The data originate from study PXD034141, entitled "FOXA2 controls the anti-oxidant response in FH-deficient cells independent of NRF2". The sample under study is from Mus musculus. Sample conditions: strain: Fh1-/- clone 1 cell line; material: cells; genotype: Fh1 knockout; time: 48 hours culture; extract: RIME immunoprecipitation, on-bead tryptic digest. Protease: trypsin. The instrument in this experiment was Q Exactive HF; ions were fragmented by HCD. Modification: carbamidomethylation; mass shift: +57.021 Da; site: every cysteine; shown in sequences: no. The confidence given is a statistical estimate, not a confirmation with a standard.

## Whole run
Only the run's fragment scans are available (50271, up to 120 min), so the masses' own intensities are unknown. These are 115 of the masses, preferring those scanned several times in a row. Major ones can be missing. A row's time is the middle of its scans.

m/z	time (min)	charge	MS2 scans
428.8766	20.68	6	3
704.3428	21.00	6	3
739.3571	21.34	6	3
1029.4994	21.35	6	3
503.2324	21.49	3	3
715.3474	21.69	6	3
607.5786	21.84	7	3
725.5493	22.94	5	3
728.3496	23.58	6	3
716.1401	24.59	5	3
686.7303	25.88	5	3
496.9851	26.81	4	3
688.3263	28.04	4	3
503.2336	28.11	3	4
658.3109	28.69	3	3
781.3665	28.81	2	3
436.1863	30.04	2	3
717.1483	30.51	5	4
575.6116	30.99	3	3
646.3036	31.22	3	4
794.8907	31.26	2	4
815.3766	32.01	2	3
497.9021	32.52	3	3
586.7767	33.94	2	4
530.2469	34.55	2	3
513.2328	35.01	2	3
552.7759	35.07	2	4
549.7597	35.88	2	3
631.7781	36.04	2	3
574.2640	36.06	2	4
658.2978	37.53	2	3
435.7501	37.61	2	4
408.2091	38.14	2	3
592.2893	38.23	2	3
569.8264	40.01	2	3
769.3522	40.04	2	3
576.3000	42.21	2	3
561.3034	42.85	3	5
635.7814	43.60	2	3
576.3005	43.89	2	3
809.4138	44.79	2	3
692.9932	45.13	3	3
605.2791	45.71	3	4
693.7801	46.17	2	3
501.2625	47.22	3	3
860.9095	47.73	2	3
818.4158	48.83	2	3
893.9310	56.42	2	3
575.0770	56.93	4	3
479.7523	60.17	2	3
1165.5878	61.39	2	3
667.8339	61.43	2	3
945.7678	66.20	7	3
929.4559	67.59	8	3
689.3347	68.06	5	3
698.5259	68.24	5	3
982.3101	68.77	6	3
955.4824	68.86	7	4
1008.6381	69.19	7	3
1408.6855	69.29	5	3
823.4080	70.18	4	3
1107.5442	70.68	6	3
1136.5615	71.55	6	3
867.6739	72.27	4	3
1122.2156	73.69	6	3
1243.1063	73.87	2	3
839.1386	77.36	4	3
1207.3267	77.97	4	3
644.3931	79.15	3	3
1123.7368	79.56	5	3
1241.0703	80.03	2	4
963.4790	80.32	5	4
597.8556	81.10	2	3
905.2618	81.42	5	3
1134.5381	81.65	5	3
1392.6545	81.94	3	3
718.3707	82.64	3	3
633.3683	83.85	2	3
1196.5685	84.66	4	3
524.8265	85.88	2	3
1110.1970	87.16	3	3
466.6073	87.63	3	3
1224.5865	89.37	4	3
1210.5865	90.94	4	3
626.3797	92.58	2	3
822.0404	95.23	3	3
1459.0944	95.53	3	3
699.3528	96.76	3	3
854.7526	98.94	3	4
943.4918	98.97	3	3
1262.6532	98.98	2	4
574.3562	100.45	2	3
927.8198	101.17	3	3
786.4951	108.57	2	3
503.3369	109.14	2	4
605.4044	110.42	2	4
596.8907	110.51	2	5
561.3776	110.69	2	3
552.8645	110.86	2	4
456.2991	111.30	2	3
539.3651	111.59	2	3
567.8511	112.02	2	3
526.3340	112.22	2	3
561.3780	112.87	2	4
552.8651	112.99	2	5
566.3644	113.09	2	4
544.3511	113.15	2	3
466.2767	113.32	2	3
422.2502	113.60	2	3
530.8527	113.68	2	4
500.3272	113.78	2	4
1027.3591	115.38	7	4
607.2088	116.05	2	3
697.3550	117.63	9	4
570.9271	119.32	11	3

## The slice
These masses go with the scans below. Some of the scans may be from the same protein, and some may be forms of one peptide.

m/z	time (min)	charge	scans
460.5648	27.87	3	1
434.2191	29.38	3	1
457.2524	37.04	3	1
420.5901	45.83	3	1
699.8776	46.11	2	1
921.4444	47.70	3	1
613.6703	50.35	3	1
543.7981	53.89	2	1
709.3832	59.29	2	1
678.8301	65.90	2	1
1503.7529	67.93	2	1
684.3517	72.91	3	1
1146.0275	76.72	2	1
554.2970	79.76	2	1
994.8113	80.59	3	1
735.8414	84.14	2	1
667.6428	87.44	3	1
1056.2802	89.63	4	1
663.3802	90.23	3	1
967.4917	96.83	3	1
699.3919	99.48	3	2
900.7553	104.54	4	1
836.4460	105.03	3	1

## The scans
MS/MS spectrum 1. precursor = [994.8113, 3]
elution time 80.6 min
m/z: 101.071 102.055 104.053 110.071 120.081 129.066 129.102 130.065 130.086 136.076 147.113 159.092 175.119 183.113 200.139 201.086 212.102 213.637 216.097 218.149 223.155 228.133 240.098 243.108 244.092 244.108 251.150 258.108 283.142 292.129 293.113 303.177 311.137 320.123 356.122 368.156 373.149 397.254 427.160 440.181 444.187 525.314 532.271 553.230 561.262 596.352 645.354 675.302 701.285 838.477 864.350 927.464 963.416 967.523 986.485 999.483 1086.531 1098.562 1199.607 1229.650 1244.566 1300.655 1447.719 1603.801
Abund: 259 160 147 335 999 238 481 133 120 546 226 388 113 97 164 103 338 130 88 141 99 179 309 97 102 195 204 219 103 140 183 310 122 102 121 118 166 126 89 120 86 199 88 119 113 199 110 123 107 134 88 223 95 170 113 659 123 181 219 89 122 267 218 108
Best match: WGEAGAEYVVESTGVFTTMEK[Glutaryl]AGAHLK
Probability correct: 90%
Identified fragments: y1 147.113, y3 397.254, y5 525.314, y6 596.352, y7 838.477, y8 967.523, y9 1098.562, y10 1199.607, y11 1300.655, y12 1447.719, y14 1603.801, b2 244.108, b3 373.149, b4 444.187, b7 701.285, b8 864.350, b9 963.416, y1-H2O 129.102, y1-NH3 130.086, internal AG-CO 101.071, internal AG 129.066, internal EA 201.086, internal HL-CO 223.155, internal GEA-H2O 240.098, internal HL 251.150, internal GEA 258.108, internal EY 293.113, imm. E 102.055, imm. M 104.053, imm. H 110.071, imm. F 120.081, imm. Y 136.076, imm. W 159.092

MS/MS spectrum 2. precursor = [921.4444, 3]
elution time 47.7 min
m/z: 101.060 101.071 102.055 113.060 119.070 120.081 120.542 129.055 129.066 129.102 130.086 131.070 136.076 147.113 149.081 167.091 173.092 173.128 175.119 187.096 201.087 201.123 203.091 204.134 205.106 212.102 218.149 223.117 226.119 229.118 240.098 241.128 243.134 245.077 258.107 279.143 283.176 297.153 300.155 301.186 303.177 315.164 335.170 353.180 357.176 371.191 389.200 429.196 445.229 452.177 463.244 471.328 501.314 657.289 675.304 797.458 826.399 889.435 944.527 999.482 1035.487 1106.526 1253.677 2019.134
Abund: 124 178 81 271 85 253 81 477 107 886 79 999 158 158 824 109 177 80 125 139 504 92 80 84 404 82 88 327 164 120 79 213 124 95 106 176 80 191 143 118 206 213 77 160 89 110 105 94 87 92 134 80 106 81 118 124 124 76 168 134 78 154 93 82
Best match: AEVEQETVLDPEGEKASVEGAEASTGK with an M+2 precursor
Probability correct: 90%
Identified fragments: y1 147.113, y2 204.134, y5 463.244, y11 1035.487, y12 1106.526, b2 201.087, b3 300.155, b4 429.196, b9 999.482, y1-H2O 129.102, y1-NH3 130.086, a2 173.092, imm. Q 101.071, imm. E 102.055

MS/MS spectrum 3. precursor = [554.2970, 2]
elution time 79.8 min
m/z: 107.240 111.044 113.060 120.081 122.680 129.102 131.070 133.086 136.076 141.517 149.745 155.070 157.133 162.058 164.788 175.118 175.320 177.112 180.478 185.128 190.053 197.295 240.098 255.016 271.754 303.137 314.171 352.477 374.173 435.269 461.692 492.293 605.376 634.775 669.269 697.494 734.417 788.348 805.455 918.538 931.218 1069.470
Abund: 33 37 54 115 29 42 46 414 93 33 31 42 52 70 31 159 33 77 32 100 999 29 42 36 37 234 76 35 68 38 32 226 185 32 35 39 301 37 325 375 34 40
Best match: [Acetyl]-M[Oxidation]LAELGFIR
Probability correct: 99%
Identified fragments: y1 175.118, y3 435.269, y4 492.293, y5 605.376, y6 734.417, y7 805.455, y8 918.538, b1 190.053, b2 303.137, b3 374.173, a1 162.058, internal LA-CO 157.133, internal LA 185.128, internal LAE 314.171, imm. F 120.081

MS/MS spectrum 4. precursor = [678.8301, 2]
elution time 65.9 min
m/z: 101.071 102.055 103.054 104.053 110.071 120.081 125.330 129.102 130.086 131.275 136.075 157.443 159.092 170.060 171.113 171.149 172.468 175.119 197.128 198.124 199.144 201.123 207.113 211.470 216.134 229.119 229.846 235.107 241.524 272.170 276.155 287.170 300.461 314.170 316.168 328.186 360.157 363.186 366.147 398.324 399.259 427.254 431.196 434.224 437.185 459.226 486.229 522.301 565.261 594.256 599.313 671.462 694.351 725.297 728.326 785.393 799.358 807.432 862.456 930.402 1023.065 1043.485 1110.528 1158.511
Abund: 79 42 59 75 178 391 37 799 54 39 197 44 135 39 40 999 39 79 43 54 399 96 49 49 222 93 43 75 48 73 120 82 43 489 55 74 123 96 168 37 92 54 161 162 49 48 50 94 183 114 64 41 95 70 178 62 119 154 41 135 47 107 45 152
Best match: VVDLMAYMASKE
Probability correct: 99%
Identified fragments: y2 276.155, y3 363.186, y4 434.224, y5 565.261, y6 728.326, y7 799.358, y8 930.402, y9 1043.485, y10 1158.511, b2 199.144, b3 314.170, b4 427.254, a2 171.149, a4 399.259, internal SK-H2O 198.124, internal DL-CO 201.123, internal AY-CO 207.113, internal SK 216.134, internal DL 229.119, internal AY 235.107, internal ASK 287.170, internal LMA 316.168, internal VDL 328.186, internal DLM 360.157, internal MAY 366.147, internal DLMA 431.196, internal AYMA 437.185, internal VDLM 459.226, imm. E 102.055, imm. M 104.053, imm. Y 136.075
Probably co-isolated: RAEEIWQQSVIGDYLAR (3+, m/z 678.69): y1 175.119, b4 486.229, y4 522.301, b5 599.313, y6 694.351, b6 785.393, y7 807.432

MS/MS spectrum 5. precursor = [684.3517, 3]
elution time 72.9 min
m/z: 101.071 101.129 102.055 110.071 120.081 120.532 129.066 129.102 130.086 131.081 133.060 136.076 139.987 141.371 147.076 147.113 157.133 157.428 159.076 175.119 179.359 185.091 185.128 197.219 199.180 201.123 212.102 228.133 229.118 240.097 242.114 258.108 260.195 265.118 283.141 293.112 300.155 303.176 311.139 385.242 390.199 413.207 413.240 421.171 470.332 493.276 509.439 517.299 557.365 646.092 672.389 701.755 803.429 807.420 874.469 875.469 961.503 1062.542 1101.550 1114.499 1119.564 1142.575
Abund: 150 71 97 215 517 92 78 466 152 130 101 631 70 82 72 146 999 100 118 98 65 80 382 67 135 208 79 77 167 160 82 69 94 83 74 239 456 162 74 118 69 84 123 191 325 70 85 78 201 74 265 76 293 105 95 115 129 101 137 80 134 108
Best match: AIDIYEQVGTSAMDSPLLK
Probability correct: 99%
Identified fragments: y1 147.113, y2 260.195, y4 470.332, y5 557.365, y6 672.389, y7 803.429, y8 874.469, y9 961.503, y10 1062.542, y11 1119.564, b2 185.128, b3 300.155, b4 413.240, y1-H2O 129.102, y1-NH3 130.086, y11-H2O 1101.550, a2 157.133, a4 385.242, internal GT-CO 131.081, internal GT 159.076, internal SP 185.091, internal ID-CO 201.123, internal QV 228.133, internal ID 229.118, internal EQ-H2O 240.097, internal EQ 258.108, internal YE-CO 265.118, internal YE 293.112, internal YEQ 421.171, imm. Q 101.071, imm. E 102.055, imm. Y 136.076

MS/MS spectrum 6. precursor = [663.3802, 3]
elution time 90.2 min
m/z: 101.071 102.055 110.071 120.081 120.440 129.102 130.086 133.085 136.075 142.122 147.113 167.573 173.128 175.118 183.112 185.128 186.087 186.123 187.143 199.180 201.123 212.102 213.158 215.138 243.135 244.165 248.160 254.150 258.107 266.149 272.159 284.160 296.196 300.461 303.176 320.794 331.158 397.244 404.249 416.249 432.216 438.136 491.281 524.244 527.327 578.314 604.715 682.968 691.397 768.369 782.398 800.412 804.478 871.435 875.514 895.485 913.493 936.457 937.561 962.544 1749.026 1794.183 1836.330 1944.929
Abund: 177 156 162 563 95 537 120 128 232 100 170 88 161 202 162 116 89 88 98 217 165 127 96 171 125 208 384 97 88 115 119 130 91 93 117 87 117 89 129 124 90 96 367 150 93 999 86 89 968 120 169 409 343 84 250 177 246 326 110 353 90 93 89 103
Best match: LTSLQQELLSALLSSGVTK
Probability correct: 99%
Identified fragments: y1 147.113, y2 248.160, y4 404.249, y5 491.281, y6 578.314, y7 691.397, y8 804.478, y9 875.514, y10 962.544, b2 215.138, b7 800.412, b8 913.493, y1-H2O 129.102, y1-NH3 130.086, b3-H2O 284.160, b4-H2O 397.244, b7-H2O 782.398, b8-H2O 895.485, a2 187.143, internal SL-CO 173.128, internal SL-H2O 183.112, internal AL 185.128, internal SL 201.123, internal EL 243.135, internal LSA-H2O 254.150, internal QE 258.107, internal LSA 272.159, internal SSGV 331.158, imm. Q 101.071, imm. E 102.055

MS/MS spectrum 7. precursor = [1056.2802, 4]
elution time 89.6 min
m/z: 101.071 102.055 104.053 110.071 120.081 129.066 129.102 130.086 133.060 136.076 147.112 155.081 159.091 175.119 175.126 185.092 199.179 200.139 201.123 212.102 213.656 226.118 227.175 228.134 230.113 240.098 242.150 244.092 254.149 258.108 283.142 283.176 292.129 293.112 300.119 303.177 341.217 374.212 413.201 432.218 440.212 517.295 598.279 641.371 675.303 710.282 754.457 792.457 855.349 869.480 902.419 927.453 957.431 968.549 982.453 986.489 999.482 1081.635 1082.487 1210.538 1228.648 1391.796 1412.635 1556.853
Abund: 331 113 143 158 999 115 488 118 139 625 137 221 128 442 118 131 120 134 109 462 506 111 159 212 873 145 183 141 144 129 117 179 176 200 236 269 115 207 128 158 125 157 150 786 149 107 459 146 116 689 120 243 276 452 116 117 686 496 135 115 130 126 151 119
Best match: FDDMGHLHSLTSSSLDLGMMIPSDLQGPGVLVDLPAVAQR with an M+2 precursor
Probability correct: 85%
Identified fragments: y1 175.119, y2 303.177, y3 374.212, y6 641.371, y7 754.457, y8 869.480, y9 968.549, y10 1081.635, y14 1391.796, b18++ 957.431, internal GPG 212.102, internal AVA 242.150, internal PGV 254.149, internal QGP 283.142, internal PSD 300.119, internal IPSD 413.201, internal PSDLQG 598.279, imm. Q 101.071, imm. M 104.053, imm. H 110.071, imm. F 120.081

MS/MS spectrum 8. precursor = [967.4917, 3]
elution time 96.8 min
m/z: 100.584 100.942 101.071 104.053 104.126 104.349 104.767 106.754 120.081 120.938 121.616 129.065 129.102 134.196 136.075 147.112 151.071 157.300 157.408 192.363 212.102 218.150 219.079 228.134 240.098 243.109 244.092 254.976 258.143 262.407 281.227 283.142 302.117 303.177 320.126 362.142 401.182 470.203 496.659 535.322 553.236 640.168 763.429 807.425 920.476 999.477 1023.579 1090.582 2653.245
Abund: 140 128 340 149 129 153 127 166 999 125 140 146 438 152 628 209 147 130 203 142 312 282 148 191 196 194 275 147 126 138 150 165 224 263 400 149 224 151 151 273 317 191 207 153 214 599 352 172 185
Best match: SMTVSPSQDPSFSGLNQLFLIDFGLAK with an M+1 precursor
Probability correct: 85%
Identified fragments: y1 147.112, y2 218.150, y5 535.322, y7 763.429, y9 1023.579, b2 219.079, b3 320.126, y1-H2O 129.102, b3-H2O 302.117, b4-H2O 401.182, internal SGL 258.143, imm. Q 101.071, imm. M 104.053, imm. F 120.081

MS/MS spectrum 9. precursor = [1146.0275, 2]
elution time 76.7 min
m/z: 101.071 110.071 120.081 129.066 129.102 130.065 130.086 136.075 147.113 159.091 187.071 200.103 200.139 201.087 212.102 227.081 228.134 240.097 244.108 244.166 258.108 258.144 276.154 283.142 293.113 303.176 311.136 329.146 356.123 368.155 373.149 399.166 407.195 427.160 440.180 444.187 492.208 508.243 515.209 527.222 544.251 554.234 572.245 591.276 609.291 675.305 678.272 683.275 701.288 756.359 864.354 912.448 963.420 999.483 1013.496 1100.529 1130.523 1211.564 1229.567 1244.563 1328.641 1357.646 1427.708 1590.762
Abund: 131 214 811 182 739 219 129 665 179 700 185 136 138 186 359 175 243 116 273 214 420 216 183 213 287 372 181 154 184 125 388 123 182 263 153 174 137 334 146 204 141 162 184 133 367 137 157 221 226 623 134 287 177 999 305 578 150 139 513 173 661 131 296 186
Against scan 1, the neutral mass is about 691.37 Da lighter. Recurring here: that scan's b2, b3, b4, b7, b8, b9 and y1. Moved by the same mass: that scan's y8 to 276.154 (y2 here), y9 to 407.195 (y3 here), y10 to 508.243 (y4 here), y11 to 609.291 (y5 here), y12 to 756.359 (y6 here).
Best match: WGEAGAEYVVESTGVFTTMEK
Probability correct: 99%
Identified fragments: y1 147.113, y2 276.154, y3 407.195, y4 508.243, y5 609.291, y6 756.359, y8 912.448, y9 1013.496, y10 1100.529, y11 1229.567, y12 1328.641, y13 1427.708, y14 1590.762, b2 244.108, b3 373.149, b4 444.187, b6 572.245, b7 701.288, b8 864.354, b9 963.420, y1-H2O 129.102, y1-NH3 130.086, y2-H2O 258.144, y5-H2O 591.276, y11-H2O 1211.564, b6-H2O 554.234, b7-H2O 683.275, a6 544.251, internal AG-CO 101.071, internal AG 129.066, internal GE 187.071, internal AGA 200.103, internal EA 201.087, internal GEA-H2O 240.097, internal GEA 258.108, internal EY 293.113, internal EAGA 329.146, imm. F 120.081, imm. Y 136.075, imm. W 159.091

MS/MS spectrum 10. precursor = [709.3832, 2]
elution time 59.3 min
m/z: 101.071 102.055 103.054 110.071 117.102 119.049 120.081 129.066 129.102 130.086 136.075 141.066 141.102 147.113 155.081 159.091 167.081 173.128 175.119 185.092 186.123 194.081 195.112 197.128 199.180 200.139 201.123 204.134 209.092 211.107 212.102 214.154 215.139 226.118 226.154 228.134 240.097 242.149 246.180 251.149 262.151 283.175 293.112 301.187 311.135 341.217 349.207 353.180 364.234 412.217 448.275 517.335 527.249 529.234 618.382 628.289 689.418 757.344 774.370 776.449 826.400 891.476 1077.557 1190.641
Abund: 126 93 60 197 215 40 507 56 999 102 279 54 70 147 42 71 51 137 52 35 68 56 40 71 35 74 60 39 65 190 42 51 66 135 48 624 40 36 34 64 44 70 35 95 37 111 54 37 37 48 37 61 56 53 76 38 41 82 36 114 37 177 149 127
Best match: VQLWDSATGTLVK
Probability correct: 99%
Identified fragments: y1 147.113, y2 246.180, y5 517.335, y6 618.382, y7 689.418, y8 776.449, y9 891.476, y10 1077.557, y11 1190.641, b2 228.134, b3 341.217, y1-H2O 129.102, y1-NH3 130.086, b2-NH3 211.107, a2 200.139, imm. Q 101.071, imm. W 159.091

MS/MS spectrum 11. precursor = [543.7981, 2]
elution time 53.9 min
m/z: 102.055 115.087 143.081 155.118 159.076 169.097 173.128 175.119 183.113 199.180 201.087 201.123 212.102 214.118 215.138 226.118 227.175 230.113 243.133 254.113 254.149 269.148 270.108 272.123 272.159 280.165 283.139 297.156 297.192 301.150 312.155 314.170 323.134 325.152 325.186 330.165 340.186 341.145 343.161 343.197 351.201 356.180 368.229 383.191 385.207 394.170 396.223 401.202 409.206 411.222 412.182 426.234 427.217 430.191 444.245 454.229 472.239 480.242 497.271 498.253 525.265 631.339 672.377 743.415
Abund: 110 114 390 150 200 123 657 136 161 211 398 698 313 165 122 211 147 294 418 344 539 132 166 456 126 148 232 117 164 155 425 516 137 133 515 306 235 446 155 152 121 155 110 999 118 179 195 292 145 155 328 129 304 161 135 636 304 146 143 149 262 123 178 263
Best match: ELTQQALQR
Probability correct: 90%
Identified fragments: y1 175.119, y6 743.415, b2 243.133, b4 472.239, b4-H2O 454.229, a1 102.055, a2 215.138, a4 444.245

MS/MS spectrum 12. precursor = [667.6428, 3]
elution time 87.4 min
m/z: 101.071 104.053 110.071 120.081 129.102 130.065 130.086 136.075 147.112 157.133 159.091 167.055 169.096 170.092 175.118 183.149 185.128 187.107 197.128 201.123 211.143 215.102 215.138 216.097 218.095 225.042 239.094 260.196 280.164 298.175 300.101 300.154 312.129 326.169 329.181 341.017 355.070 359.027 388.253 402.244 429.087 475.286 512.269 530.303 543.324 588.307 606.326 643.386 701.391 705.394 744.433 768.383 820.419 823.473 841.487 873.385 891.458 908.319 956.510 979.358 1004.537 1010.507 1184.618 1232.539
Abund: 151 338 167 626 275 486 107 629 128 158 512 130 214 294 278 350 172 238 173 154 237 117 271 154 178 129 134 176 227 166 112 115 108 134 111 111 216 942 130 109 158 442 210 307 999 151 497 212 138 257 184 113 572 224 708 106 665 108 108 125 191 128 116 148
Best match: EGMYDGSWALADVMSQLK
Probability correct: 99%
Identified fragments: y1 147.112, y2 260.196, y3 388.253, y4 475.286, y5 606.326, y6 705.394, y7 820.419, y8 891.458, y9 1004.537, y1-H2O 129.102, y1-NH3 130.086, b3-H2O 300.101, b8-H2O 908.319, b9-H2O 979.358, internal LAD 300.154, internal SQL 329.181, imm. Q 101.071, imm. M 104.053, imm. Y 136.075, imm. W 159.091
Probably co-isolated: EITINQSLLAPLSVDIDPTIQQVR (4+, m/z 666.62): y1 175.118, y3 402.244, y4 530.303, y5 643.386, y6 744.433, y7 841.487, y8 956.510, y10 1184.618

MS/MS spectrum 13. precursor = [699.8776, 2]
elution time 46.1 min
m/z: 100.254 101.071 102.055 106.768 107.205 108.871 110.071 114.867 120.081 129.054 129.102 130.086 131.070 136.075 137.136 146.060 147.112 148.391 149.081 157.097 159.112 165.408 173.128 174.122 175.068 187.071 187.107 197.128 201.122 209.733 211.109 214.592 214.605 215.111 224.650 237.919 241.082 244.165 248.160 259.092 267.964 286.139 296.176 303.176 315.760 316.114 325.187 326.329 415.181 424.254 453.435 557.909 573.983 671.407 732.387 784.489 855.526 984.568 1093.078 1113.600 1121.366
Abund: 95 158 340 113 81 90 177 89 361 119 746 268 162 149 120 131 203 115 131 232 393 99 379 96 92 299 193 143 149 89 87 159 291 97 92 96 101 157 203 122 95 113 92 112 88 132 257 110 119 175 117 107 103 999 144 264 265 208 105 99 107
Best match: VGEEEALPVQVTK
Probability correct: 99%
Identified fragments: y1 147.112, y2 248.160, y6 671.407, y7 784.489, y8 855.526, y9 984.568, b2 157.097, b3 286.139, b4 415.181, y1-NH3 130.086, a2 129.102, internal GEE 316.114, internal PVQ 325.187, internal PVQV 424.254, imm. Q 101.071, imm. E 102.055

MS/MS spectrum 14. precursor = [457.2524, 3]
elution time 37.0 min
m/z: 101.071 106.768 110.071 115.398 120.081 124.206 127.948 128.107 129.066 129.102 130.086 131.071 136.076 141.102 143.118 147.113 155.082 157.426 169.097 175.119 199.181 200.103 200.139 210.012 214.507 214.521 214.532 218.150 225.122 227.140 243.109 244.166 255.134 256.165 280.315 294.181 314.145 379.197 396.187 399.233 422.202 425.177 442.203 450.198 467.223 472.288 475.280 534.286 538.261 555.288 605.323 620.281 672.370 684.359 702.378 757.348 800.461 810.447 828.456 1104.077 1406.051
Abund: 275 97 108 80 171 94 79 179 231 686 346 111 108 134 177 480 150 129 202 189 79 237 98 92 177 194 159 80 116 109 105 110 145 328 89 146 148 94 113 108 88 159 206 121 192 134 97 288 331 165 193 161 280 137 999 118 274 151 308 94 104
Best match: GAAQNIIPASTGAAK
Probability correct: 99%
Identified fragments: y1 147.113, y2 218.150, y6 534.286, y7 605.323, y8 702.378, b2 129.066, b3 200.103, b5 442.203, b6 555.288, y1-H2O 129.102, y1-NH3 130.086, y2-H2O 200.139, y9-H2O++ 399.233, b5-NH3 425.177, b6-NH3 538.261, a2 101.071, internal AQN 314.145

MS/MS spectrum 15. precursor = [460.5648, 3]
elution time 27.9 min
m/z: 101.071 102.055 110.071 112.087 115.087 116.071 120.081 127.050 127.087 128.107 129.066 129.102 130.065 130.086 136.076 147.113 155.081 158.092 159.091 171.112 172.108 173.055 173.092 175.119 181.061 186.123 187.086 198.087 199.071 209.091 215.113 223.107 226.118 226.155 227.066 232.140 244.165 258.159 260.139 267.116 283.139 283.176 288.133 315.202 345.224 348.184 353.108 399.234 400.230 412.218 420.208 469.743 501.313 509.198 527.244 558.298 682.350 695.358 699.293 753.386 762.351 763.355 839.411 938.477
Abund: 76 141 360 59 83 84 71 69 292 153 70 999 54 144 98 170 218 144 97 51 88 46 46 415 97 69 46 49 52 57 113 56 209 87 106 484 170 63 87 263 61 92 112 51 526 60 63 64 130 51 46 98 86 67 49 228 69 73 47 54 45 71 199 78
Best match: GPTWVGSHGTPQR
Probability correct: 99%
Identified fragments: y1 175.119, y3 400.230, y5 558.298, y6 695.358, y6++ 348.184, y8 839.411, y8++ 420.208, y9 938.477, y9++ 469.743, b2 155.081, y1-NH3 158.092, a2 127.087, imm. Q 101.071, imm. H 110.071, imm. R-NH3 112.087, imm. W 159.091

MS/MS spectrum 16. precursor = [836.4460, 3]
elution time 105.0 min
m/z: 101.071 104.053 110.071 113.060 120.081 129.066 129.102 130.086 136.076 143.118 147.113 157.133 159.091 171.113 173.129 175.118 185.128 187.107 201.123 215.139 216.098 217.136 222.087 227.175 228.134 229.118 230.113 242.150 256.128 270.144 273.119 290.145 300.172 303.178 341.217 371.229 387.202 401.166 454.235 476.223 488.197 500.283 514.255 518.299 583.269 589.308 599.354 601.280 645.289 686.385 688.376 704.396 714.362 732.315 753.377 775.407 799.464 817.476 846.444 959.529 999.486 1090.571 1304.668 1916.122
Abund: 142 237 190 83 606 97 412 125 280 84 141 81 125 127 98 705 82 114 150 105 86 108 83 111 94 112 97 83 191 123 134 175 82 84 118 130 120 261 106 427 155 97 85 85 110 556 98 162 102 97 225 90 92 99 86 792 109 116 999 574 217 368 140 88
Best match: VSSLFGILSPTSDLMLASVLWDR
Probability correct: 99%
Identified fragments: y1 175.118, y2 290.145, y3 476.223, y4 589.308, y5 688.376, y6 775.407, y7 846.444, y8 959.529, y9 1090.571, b2 187.107, b7 704.396, b8 817.476, b13 1304.668, y2-NH3 273.119, b3-H2O 256.128, b7-H2O 686.385, b8-H2O 799.464, internal GI-CO 143.118, internal LA-CO 157.133, internal GI 171.113, internal SL-CO 173.129, internal LA 185.128, internal SL 201.123, internal IL 227.175, internal DL 229.118, internal LW 300.172, internal GILS 371.229, internal PTSD 401.166, internal PTSDLM 645.289, imm. M 104.053, imm. F 120.081, imm. W 159.091

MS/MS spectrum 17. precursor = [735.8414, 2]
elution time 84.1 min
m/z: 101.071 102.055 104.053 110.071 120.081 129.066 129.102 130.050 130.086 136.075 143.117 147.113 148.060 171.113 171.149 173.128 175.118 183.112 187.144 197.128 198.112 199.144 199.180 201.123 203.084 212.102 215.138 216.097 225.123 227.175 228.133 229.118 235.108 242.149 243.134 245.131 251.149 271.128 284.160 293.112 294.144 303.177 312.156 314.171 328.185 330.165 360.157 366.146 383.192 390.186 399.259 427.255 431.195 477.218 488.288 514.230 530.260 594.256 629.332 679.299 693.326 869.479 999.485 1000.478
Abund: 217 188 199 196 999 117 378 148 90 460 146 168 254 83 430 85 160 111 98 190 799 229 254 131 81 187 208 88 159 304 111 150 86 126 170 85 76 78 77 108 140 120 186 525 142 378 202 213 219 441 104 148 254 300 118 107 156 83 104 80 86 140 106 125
Against scan 4, the neutral mass is about 114.02 Da heavier. The peaks in common include that scan's b2, b3 and b4. Shifted by that mass: that scan's y2 to 390.186, y3 to 477.218, y5 to 679.299.
Best match: VVDLMAYMASK[Glutaryl]E
Probability correct: 90%
Identified fragments: y1 148.060, y2 390.186, y3 477.218, y5 679.299, b2 199.144, b3 314.171, b4 427.255, b6 629.332, y1-H2O 130.050, a2 171.149, a4 399.259, internal VDL 328.185, internal DLM 360.157, internal MAY 366.146, internal DLMA 431.195, imm. E 102.055, imm. M 104.053, imm. Y 136.075

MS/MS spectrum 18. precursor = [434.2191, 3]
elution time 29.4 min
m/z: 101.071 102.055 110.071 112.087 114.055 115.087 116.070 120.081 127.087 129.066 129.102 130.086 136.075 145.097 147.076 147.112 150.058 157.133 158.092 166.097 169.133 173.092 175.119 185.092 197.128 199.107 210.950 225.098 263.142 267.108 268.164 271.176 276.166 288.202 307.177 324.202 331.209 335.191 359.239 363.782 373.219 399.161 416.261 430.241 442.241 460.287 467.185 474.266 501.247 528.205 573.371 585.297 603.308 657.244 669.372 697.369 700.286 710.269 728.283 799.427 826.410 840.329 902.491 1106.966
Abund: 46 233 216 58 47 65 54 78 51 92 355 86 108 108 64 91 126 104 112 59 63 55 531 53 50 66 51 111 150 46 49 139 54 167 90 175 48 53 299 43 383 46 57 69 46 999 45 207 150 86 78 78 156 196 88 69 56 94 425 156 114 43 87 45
Best match: SSSHEEAITALR
Probability correct: 99%
Identified fragments: y1 175.119, y2 288.202, y3 359.239, y4 460.287, y5 573.371, y8 902.491, b4 399.161, b5 528.205, b6 657.244, b7 728.283, y1-NH3 158.092, y2-NH3 271.176, b7-H2O 710.269, a2 147.076, a7 700.286, internal TA-CO 145.097, internal TA 173.092, internal SH 225.098, internal HE 267.108, internal HEEA 467.185, imm. E 102.055, imm. H 110.071, imm. R-NH3 112.087

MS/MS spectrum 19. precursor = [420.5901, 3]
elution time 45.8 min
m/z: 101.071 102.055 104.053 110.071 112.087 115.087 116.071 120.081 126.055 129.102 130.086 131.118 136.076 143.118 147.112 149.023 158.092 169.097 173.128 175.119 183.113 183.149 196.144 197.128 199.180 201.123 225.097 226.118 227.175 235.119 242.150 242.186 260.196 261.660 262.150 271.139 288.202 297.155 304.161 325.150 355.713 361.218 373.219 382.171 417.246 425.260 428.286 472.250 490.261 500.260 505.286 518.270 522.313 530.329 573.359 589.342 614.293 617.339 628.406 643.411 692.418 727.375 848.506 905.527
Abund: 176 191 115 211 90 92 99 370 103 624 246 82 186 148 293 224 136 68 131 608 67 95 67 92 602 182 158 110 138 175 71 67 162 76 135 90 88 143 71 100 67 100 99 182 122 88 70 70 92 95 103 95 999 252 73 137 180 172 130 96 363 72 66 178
Best match: ILQGGVGIPHIR
Probability correct: 99%
Identified fragments: y1 175.119, y2 288.202, y3 425.260, y4 522.313, y4++ 261.660, y6 692.418, y8 848.506, y9 905.527, b2 227.175, y1-NH3 158.092, y4-NH3 505.286, a2 199.180, internal GGVG 271.139, imm. Q 101.071, imm. H 110.071, imm. R-NH3 112.087

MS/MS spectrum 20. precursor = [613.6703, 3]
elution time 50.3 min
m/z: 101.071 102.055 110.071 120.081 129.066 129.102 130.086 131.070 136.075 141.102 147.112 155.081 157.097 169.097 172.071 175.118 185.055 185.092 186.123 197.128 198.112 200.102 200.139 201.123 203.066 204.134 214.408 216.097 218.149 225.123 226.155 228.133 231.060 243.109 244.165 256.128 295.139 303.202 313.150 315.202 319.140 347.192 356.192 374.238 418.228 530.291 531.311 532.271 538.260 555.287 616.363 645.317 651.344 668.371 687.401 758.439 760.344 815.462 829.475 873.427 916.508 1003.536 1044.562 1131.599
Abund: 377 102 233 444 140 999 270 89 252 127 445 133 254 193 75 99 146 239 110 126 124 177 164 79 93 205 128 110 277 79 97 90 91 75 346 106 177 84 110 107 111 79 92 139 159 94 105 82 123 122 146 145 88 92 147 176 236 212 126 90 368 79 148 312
Relative to scan 14, the neutral mass is about 469.25 Da heavier. The peaks in common include scan 14's b2, b3, b6 and y1. Moved by the same mass: that scan's y2 to 687.401 (y6 here), y6 to 1003.536 (y10 here).
Best match: GAAQNIIPASTGAAK[Glutaryl]AVGK
Probability correct: 90%
Identified fragments: y1 147.112, y2 204.134, y3 303.202, y4 374.238, y5 616.363, y6 687.401, y7 758.439, y8 815.462, y9 916.508, y10 1003.536, b2 129.066, b3 200.102, b6 555.287, b7 668.371, y1-H2O 129.102, y1-NH3 130.086, y2-H2O 186.123, b6-NH3 538.260, b7-NH3 651.344, a2 101.071, internal AVG 228.133, internal PAS 256.128, internal QNI 356.192

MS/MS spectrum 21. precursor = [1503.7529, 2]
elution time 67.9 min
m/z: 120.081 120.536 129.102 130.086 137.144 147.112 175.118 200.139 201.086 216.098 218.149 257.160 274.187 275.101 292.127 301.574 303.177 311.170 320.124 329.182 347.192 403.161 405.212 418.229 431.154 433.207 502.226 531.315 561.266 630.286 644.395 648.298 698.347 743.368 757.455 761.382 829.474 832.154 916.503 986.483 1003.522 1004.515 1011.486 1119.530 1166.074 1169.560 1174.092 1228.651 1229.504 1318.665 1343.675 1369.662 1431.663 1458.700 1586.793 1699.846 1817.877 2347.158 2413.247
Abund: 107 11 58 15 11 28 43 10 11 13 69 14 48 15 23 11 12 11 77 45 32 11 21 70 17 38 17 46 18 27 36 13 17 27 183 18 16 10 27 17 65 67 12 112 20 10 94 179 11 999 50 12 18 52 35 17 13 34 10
Best match: no peptide assigned

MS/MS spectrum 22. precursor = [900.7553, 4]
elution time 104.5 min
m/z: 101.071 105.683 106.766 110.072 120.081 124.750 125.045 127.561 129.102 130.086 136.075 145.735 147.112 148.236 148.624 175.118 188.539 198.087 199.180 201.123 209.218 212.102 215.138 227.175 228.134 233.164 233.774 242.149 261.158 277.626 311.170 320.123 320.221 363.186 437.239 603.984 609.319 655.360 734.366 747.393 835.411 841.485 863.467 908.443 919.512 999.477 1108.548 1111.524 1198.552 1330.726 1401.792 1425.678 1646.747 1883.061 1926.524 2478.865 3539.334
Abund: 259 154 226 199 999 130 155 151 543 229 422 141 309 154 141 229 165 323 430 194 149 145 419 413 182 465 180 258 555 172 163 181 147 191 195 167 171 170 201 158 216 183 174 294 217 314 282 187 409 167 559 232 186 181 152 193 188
Best match: ILLFAAQASHHLVPPEIIQSLLVTVANNFVTDK with an M+1 precursor
Probability correct: 85%
Identified fragments: y1 147.112, y3 363.186, y5 609.319, y8 908.443, y10 1108.548, b2 227.175, b13 1401.792, b17++ 919.512, y1-H2O 129.102, y1-NH3 130.086, a2 199.180, internal PPEI 437.239, imm. Q 101.071, imm. H 110.072, imm. F 120.081

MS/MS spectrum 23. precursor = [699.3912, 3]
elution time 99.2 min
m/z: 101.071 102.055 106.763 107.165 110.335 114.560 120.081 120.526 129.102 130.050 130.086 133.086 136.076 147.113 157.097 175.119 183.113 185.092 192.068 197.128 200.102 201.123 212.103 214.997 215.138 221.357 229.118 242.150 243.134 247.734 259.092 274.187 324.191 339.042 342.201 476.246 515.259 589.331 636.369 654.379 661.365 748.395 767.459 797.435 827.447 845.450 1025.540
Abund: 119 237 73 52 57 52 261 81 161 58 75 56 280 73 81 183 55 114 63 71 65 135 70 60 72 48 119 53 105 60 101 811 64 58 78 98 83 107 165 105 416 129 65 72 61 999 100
Best match: EVLIQALEELLPSPNFGVK
Probability correct: 99%
Identified fragments: y1 147.113, y6 661.365, y7 748.395, y8 845.450, b2 229.118, b3 342.201, b6 654.379, b7 767.459, b9 1025.540, y1-H2O 129.102, y1-NH3 130.086, y8-H2O 827.447, b3-H2O 324.191, b6-H2O 636.369, a1 102.055, a2 201.123, internal GV 157.097, internal PS 185.092, internal QA 200.102, internal PN 212.103, internal LE-CO 215.138, internal IQ 242.150, internal LE 243.134, internal EE 259.092, internal PNFGV 515.259, imm. Q 101.071, imm. F 120.081

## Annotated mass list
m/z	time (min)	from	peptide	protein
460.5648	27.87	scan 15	GPTWVGSHGTPQR	Trip6
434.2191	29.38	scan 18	SSSHEEAITALR	Patj
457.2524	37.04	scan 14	GAAQNIIPASTGAAK	Gapdh
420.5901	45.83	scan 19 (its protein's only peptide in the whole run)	ILQGGVGIPHIR	Csnk1a1 (rests on one peptide)
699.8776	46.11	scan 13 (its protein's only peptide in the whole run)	VGEEEALPVQVTK	Sec16a (rests on one peptide)
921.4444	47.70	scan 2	AEVEQETVLDPEGEKASVEGAEASTGK with an M+2 precursor	Rbm19
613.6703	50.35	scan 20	GAAQNIIPASTGAAK[Glutaryl]AVGK	Gapdh
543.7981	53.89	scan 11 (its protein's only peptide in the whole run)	ELTQQALQR	Pard3b (rests on one peptide)
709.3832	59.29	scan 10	VQLWDSATGTLVK	Utp4
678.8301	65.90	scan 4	VVDLMAYMASKE	Gapdh
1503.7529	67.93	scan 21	no label	-
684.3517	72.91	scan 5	AIDIYEQVGTSAMDSPLLK	Napa
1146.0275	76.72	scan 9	WGEAGAEYVVESTGVFTTMEK	Gapdh
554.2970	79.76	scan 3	[Acetyl]-M[Oxidation]LAELGFIR	Ddx27
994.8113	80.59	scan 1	WGEAGAEYVVESTGVFTTMEK[Glutaryl]AGAHLK	Gapdh
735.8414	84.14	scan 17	VVDLMAYMASK[Glutaryl]E	Gapdh
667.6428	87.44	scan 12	EGMYDGSWALADVMSQLK	Ddx27
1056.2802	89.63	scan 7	FDDMGHLHSLTSSSLDLGMMIPSDLQGPGVLVDLPAVAQR with an M+2 precursor	Patj
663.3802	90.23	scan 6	LTSLQQELLSALLSSGVTK	Hnf1b
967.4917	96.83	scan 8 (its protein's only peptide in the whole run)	SMTVSPSQDPSFSGLNQLFLIDFGLAK with an M+1 precursor	Csnk1a1 (rests on one peptide)
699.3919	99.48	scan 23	EVLIQALEELLPSPNFGVK	Hnf1b
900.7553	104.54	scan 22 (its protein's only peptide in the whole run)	ILLFAAQASHHLVPPEIIQSLLVTVANNFVTDK with an M+1 precursor	Sdad1 (rests on one peptide)
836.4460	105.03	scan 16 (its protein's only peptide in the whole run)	VSSLFGILSPTSDLMLASVLWDR	Nup133 (rests on one peptide)

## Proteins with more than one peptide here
- Scans 1, 4, 9, 14, 17 and 20: 5 peptides of Glyceraldehyde-3-phosphate dehydrogenase (Gapdh, P16858). These scans cover residues 85-111, 199-217 and 322-333 of its 333 residues.
- Scans 3 and 12: 2 peptides of Probable ATP-dependent RNA helicase DDX27 (Ddx27, Q921N6). These scans cover residues 1-9 and 61-78 of its 760 residues.
- Scans 6 and 23: 2 peptides of Hepatocyte nuclear factor 1-beta (Hnf1b, P27889). These scans cover residues 5-42 of its 558 residues.
- Scans 7 and 18: 2 peptides of InaD-like protein (Patj, Q63ZW7). These scans cover residues 975-1014 and 1530-1541 of its 1834 residues.
- Scans 8 and 19: 2 peptides of Casein kinase I isoform alpha (Csnk1a1, E9Q3W1). These scans cover residues 66-77 and 164-190 of its 365 residues.